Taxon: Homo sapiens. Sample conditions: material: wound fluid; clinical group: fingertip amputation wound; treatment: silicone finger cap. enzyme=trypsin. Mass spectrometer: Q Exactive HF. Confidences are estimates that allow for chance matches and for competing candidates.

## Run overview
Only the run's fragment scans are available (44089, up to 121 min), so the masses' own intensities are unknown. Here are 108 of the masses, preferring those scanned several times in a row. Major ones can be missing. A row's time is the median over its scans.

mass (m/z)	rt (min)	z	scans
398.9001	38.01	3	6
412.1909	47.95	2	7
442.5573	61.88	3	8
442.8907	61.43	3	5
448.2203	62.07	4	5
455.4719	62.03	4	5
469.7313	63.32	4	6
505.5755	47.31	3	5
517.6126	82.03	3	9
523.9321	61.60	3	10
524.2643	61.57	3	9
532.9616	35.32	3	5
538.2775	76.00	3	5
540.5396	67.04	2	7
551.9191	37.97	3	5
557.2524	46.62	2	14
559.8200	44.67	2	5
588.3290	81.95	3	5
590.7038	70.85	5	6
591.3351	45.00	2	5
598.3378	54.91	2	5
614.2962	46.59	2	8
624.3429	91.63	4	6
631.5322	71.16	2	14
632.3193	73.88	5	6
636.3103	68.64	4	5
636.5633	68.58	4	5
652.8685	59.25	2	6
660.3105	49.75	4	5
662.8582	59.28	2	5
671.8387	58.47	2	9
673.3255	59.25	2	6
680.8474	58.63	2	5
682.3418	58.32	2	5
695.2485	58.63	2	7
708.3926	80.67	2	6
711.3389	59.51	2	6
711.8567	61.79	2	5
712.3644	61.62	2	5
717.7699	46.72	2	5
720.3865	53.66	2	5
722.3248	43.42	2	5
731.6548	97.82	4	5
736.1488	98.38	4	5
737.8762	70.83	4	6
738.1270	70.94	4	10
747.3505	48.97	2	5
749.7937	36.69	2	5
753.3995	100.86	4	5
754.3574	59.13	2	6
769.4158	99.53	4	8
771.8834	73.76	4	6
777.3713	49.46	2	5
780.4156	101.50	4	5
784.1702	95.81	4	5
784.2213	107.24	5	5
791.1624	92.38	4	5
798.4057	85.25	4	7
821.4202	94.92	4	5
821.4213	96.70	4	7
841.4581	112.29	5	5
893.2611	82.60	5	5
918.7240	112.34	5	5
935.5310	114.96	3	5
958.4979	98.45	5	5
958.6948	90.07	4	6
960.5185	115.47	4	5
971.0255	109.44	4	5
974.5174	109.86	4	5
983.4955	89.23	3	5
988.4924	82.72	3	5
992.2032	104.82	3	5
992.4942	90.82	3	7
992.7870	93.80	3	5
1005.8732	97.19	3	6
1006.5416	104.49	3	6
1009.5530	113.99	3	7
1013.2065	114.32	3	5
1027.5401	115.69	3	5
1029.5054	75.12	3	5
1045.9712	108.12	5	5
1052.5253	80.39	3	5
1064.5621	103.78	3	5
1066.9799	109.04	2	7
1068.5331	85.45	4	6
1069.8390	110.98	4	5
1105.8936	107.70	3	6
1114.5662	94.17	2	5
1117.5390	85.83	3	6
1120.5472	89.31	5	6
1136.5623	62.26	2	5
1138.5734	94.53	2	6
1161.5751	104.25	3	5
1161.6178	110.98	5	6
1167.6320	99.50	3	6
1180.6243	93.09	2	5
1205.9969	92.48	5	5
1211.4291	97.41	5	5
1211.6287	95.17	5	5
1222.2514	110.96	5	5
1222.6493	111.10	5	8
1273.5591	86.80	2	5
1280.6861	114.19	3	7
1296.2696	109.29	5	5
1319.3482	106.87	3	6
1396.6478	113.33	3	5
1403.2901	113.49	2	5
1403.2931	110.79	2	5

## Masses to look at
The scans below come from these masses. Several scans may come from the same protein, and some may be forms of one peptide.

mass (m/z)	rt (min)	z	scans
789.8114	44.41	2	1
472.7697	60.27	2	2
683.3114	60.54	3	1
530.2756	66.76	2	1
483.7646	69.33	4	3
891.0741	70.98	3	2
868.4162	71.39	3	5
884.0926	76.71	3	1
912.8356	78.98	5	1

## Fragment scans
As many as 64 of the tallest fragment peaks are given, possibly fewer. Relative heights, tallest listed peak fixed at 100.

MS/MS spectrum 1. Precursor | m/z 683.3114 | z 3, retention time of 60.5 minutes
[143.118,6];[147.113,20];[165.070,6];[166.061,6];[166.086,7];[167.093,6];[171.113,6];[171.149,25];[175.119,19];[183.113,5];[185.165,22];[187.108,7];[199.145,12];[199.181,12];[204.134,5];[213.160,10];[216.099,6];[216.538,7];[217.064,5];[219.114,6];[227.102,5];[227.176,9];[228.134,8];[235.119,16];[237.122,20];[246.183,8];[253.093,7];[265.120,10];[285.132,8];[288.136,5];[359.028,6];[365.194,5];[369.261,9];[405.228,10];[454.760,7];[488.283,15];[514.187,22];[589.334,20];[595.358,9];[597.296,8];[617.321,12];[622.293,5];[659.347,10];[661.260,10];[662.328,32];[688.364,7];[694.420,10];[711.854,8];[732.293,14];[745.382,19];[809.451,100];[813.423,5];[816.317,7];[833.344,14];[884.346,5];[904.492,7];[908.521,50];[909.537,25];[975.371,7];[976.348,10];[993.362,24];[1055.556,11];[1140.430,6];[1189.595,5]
Peak annotations: 514.187 y4 | 661.260 y5 | 732.293 y6 | 833.344 y7 | 993.362 y8 | 213.160 b2 | 369.261 b3 | 595.358 b5 | 694.420 b6 | 809.451 b7 | 405.228 b7^2 | 908.521 b8 | 454.760 b8^2 | 1055.556 b9 | 816.317 y7-17 | 975.371 y8-18 | 976.348 y8-17 | 185.165 a2 | 219.114 AF internal | 227.102 PE internal | 253.093 HD internal | 285.132 FH internal
ID: LVRPEVDVM[Oxidation]C[Carbamidomethyl]TAFHDNE
Est. probability: 0.99
From: Albumin (ALB, P02768)

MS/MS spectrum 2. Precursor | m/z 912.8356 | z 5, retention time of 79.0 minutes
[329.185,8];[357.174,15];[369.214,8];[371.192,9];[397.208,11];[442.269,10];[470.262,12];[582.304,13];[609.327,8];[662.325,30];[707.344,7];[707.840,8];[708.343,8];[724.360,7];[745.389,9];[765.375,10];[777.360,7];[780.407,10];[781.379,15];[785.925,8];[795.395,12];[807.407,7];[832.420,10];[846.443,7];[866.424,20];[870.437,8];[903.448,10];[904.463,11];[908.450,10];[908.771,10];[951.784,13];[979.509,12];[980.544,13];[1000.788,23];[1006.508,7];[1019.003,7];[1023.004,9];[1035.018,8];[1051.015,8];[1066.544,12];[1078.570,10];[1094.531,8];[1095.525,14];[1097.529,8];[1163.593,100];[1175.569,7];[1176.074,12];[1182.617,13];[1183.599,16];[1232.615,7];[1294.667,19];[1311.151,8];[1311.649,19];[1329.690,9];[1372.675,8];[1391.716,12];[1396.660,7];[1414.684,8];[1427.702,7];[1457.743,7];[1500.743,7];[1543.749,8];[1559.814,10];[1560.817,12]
Peak annotations: 609.327 y5 | 724.360 y6 | 795.395 y7 | 866.424 y8 | 979.509 y9 | 1066.544 y10 | 1163.593 y11 | 582.304 y11^2 | 1391.716 y13 | 1559.814 y15 | 780.407 y15^2 | 785.925 b12^2 | 1427.702 b23^2 | 1095.525 b27^3 | 1182.617 b9-18 | 1183.599 b9-17 | 1175.569 b19-17^2 | 369.214 PSLA internal | 371.192 LAAD internal | 397.208 PADL internal | 1176.074 b19-17^2 M+1 | 1560.817 y15 M+1
ID: LK[Trimethyl]EC[Carbamidomethyl]C[Carbamidomethyl]EKPLLEKSHC[Carbamidomethyl]IAEVENDEM[Oxidation]PADLPSLAADFVESK
Est. probability: 0.15
Alternative assignments: LKEC[Carbamidomethyl]C[Carbamidomethyl]EK[Trimethyl]PLLEKSHC[Carbamidomethyl]IAEVENDEM[Oxidation]PADLPSLAADFVESK 0.15; LKEC[Carbamidomethyl]C[Carbamidomethyl]EKPLLEK[Trimethyl]SHC[Carbamidomethyl]IAEVENDEM[Oxidation]PADLPSLAADFVESK 0.05; other 0.65
The doubt is over which residue is modified.
From: Albumin (ALB, P02768), if the peptide is right

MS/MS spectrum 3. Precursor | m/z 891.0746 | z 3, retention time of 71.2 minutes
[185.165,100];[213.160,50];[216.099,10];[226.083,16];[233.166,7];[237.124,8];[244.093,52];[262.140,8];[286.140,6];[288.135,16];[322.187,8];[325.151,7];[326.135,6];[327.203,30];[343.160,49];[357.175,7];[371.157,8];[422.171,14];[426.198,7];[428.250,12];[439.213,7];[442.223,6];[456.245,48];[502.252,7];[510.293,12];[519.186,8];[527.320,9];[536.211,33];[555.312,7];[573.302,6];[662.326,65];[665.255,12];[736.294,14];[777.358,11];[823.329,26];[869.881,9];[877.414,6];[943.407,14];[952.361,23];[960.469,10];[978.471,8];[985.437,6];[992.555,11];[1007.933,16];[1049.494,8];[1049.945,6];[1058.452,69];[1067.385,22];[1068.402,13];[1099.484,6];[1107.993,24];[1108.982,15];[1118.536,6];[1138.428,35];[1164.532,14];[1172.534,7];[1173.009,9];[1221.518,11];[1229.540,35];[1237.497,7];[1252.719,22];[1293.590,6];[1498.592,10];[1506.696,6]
Peak annotations: 262.140 y2 | 422.171 y3 | 536.211 y4 | 665.255 y5 | 736.294 y6 | 823.329 y7 | 952.361 y8 | 1067.385 y9 | 1138.428 y10 | 1237.497 y11 | 1498.592 y13 | 1173.009 y20^2 | 213.160 b2 | 327.203 b3 | 456.245 b4 | 555.312 b5 | 519.186 y4-17 | 1049.945 y18-18^2 | 1099.484 y19-18^2 | 1221.518 y21-17^2 | 439.213 b4-17 | 185.165 a2 | 428.250 a4 | 527.320 a5 | 216.099 NE-28 internal | 226.083 NE-18 internal | 244.093 NE internal | 286.140 VAD internal | 325.151 VNE-18 internal | 343.160 VNE internal
ID: LVNEVTEFAK[Trimethyl]TC[Carbamidomethyl]VADESAENC[Carbamidomethyl]DK
Est. probability: 0.80
Alternative assignments: other 0.20
From: Albumin (ALB, P02768), if the peptide is right

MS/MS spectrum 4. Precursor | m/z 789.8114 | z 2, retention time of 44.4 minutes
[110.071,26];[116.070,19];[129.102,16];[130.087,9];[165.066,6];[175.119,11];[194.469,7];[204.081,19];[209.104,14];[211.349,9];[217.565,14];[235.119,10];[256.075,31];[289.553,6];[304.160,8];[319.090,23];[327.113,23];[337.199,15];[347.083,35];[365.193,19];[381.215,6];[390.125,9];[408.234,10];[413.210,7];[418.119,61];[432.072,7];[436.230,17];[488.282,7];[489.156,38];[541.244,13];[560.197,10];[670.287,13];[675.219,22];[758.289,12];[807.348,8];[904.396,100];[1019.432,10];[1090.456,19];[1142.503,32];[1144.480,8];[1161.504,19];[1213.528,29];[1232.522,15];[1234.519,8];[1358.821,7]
Peak annotations: 381.215 y3 | 541.244 y4 | 670.287 y5 | 807.348 y6 | 904.396 y7 | 1019.432 y8 | 1090.456 y9 | 1161.504 y10 | 1232.522 y11 | 347.083 b2 | 418.119 b3 | 489.156 b4 | 560.197 b5 | 675.219 b6 | 129.102 y1-18 | 130.087 y1-17 | 1144.480 y10-17 | 319.090 a2 | 390.125 a3 | 235.119 PH internal | 758.289 PHEC[Carbamidomethyl]YA internal | 110.071 Imm-H
ID: [Delta:H(2)C(2)]-C[Carbamidomethyl]C[Carbamidomethyl]AAADPHEC[Carbamidomethyl]YAK
Est. probability: 0.90
From: Albumin (ALB, P02768)

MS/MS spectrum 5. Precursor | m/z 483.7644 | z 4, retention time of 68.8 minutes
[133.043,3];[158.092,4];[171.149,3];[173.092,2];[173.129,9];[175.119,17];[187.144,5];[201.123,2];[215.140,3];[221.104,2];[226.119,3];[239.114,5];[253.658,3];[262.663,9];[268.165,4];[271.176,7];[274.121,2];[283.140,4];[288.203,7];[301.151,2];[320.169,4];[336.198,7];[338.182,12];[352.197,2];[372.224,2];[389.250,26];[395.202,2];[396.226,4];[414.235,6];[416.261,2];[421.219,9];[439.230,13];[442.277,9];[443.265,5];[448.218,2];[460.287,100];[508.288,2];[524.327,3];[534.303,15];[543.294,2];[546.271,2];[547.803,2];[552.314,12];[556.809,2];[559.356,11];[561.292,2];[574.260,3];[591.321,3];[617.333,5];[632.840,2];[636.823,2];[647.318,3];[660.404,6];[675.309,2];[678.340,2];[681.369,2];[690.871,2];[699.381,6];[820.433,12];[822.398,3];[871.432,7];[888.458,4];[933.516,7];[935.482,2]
Peak annotations: 175.119 y1 | 288.203 y2 | 389.250 y3 | 460.287 y4 | 559.356 y5 | 660.404 y6 | 820.433 y7 | 933.516 y8 | 617.333 y11^2 | 690.871 y12^2 | 201.123 b2 | 338.182 b3 | 439.230 b4 | 552.314 b5 | 699.381 b6 | 871.432 b8 | 556.809 b10^2 | 636.823 b11^2 | 158.092 y1-17 | 271.176 y2-17 | 372.224 y3-17 | 442.277 y4-18 | 443.265 y4-17 | 320.169 b3-18 | 421.219 b4-18 | 534.303 b5-18 | 681.369 b6-18 | 547.803 b10-18^2 | 678.340 b12-18^2 | 173.129 a2 | 173.092 AT internal | 187.144 TL-28 internal | 215.140 TL internal | 221.104 HT-18 internal | 239.114 HT internal | 274.121 LC[Carbamidomethyl] internal | 301.151 GDK internal | 352.197 LHT internal | 414.235 GDKL internal | 448.218 FGDK internal | 133.043 Imm-C(cam)
ID: SLHTLFGDKLC[Carbamidomethyl]TVATLR
Est. probability: 0.99
From: Albumin (ALB, P02768)

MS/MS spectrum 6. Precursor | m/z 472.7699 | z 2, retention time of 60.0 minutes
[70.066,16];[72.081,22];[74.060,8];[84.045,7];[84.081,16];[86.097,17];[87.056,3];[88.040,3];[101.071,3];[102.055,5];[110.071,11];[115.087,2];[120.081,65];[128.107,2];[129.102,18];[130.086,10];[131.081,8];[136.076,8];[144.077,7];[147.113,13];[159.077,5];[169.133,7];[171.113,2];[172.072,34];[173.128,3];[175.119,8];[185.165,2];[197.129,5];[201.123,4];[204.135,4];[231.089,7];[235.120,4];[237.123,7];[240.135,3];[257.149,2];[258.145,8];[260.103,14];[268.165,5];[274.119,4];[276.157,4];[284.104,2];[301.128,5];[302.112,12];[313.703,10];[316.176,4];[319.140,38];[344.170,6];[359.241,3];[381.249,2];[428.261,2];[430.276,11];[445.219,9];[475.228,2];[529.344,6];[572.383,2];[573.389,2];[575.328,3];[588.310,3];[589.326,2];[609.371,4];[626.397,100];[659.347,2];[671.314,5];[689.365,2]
Peak annotations: 175.119 y1 | 359.241 y3 | 430.276 y4 | 529.344 y5 | 626.397 y6 | 313.703 y6^2 | 172.072 b2 | 319.140 b3 | 609.371 y6-17 | 301.128 b3-18 | 302.112 b3-17 | 87.056 a1 | 144.077 a2 | 169.133 PV-28 internal | 171.113 VA internal | 197.129 PV internal | 268.165 PVA internal | 381.249 PVAL internal | 70.066 Imm-P | 72.081 Imm-V | 86.097 Imm-L/I | 120.081 Imm-F
ID: NGFPVALAR
Est. probability: 0.99
From: Myeloperoxidase (MPO, P05164)

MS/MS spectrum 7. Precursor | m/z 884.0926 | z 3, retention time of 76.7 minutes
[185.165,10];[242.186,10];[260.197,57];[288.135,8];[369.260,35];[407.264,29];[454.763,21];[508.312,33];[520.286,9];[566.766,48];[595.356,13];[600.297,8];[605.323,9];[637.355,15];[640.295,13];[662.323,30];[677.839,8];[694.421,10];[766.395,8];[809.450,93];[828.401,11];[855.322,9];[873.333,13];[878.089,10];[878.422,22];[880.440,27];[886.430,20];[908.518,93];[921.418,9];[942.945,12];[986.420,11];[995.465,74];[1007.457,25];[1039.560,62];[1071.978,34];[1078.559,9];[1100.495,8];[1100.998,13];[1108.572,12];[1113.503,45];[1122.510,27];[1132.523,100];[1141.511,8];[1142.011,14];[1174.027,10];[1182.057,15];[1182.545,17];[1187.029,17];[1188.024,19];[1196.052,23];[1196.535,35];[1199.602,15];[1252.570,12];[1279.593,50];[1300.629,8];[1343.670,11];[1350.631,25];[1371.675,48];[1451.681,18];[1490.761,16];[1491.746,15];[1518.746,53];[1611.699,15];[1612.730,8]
Against scan 1, the neutral mass is about 602.34 Da heavier. The peaks in common include scan 1's b3, b5, b6, b7, b8 and b8^2.
Peak annotations: 260.197 y2 | 407.264 y3 | 508.312 y4 | 637.355 y5 | 766.395 y6 | 880.440 y7 | 995.465 y8 | 1132.523 y9 | 566.766 y9^2 | 1279.593 y10 | 640.295 y10^2 | 1350.631 y11 | 1451.681 y12 | 1611.699 y13 | 921.418 y15^2 | 1141.511 y19^2 | 369.260 b3 | 595.356 b5 | 694.421 b6 | 809.450 b7 | 908.518 b8 | 454.763 b8^2 | 1039.560 b9 | 520.286 b9^2 | 1199.602 b10 | 600.297 b10^2 | 1300.629 b11 | 1371.675 b12 | 1518.746 b13 | 828.401 b14^2 | 942.945 b16^2 | 1007.457 b17^2 | 1071.978 b18^2 | 1122.510 b19^2 | 1196.052 b20^2 | 1252.570 b21^2 | 242.186 y2-18 | 1182.545 b10-17 | 1113.503 b19-18^2 | 1187.029 b20-18^2 | 185.165 a2 | 878.089 p-18^3 | 878.422 p-17^3 | 1142.011 y19^2 M+1
ID: LVRPEVDVMC[Carbamidomethyl]TAFHDNEETFLK
Est. probability: 0.99
From: Albumin (ALB, P02768)

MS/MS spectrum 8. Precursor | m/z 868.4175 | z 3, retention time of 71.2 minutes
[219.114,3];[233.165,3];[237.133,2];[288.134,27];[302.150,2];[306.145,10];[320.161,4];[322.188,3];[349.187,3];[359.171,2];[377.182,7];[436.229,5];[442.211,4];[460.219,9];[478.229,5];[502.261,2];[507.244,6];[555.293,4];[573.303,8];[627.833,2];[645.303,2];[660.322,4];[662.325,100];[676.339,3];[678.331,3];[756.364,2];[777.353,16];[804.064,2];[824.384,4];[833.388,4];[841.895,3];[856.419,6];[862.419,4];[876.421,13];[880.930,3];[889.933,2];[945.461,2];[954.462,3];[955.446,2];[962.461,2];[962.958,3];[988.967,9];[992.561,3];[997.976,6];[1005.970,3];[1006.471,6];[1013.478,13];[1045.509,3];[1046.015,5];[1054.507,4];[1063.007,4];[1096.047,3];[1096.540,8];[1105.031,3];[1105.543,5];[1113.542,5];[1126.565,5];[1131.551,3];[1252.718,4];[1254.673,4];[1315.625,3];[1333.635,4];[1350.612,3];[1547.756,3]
Peak annotations: no assignments
ID: not identified

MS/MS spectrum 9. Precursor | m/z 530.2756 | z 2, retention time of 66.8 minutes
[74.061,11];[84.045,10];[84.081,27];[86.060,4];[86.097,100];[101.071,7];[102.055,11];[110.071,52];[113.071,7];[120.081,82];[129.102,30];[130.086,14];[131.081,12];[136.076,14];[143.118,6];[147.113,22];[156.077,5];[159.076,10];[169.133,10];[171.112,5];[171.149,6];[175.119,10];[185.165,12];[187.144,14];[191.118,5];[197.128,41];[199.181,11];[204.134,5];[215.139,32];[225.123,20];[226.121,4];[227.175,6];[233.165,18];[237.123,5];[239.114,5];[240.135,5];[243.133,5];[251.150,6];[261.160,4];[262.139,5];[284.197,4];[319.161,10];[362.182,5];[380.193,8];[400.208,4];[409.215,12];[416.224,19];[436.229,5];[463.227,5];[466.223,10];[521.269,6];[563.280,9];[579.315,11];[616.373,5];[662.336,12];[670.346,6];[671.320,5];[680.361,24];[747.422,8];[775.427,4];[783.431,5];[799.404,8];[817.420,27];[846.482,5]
Peak annotations: 147.113 y1 | 262.139 y2 | 319.161 y3 | 579.315 y5 | 680.361 y6 | 817.420 y7 | 409.215 y7^2 | 243.133 b2 | 380.193 b3 | 129.102 y1-18 | 130.086 y1-17 | 799.404 y7-18 | 400.208 y7-18^2 | 225.123 b2-18 | 362.182 b3-18 | 463.227 b4-18 | 102.055 a1 | 215.139 a2 | 521.269 p-18^2 | 233.165 LF-28 internal | 239.114 HT internal | 251.150 LH internal | 261.160 LF internal | 74.061 Imm-T | 84.081 Imm-K-17 | 86.097 Imm-L/I | 110.071 Imm-H | 120.081 Imm-F
ID: [Acetyl]-SLHTLFGDK
Est. probability: 0.85
Alternative assignments: other 0.15
From: Albumin (ALB, P02768)

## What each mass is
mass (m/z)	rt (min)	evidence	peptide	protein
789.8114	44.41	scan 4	[Delta:H(2)C(2)]-C[Carbamidomethyl]C[Carbamidomethyl]AAADPHEC[Carbamidomethyl]YAK	ALB
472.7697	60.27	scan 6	NGFPVALAR	MPO
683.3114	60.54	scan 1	LVRPEVDVM[Oxidation]C[Carbamidomethyl]TAFHDNE	ALB
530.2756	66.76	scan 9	[Acetyl]-SLHTLFGDK	ALB
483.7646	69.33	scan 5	SLHTLFGDKLC[Carbamidomethyl]TVATLR	ALB
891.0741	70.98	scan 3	LVNEVTEFAK[Trimethyl]TC[Carbamidomethyl]VADESAENC[Carbamidomethyl]DK (uncertain)	ALB, if the peptide is right
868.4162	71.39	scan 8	unknown	-
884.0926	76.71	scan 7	LVRPEVDVMC[Carbamidomethyl]TAFHDNEETFLK	ALB
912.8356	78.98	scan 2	LK[Trimethyl]EC[Carbamidomethyl]C[Carbamidomethyl]EKPLLEKSHC[Carbamidomethyl]IAEVENDEM[Oxidation]PADLPSLAADFVESK (only a guess)	ALB, if the peptide is right

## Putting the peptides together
- Scans 1, 4, 5, 7 and 9: 5 peptides of Albumin (ALB, P02768). These scans cover residues 89-105, 139-160 and 384-396 of its 609 residues. Scans 2 and 3 may belong here too.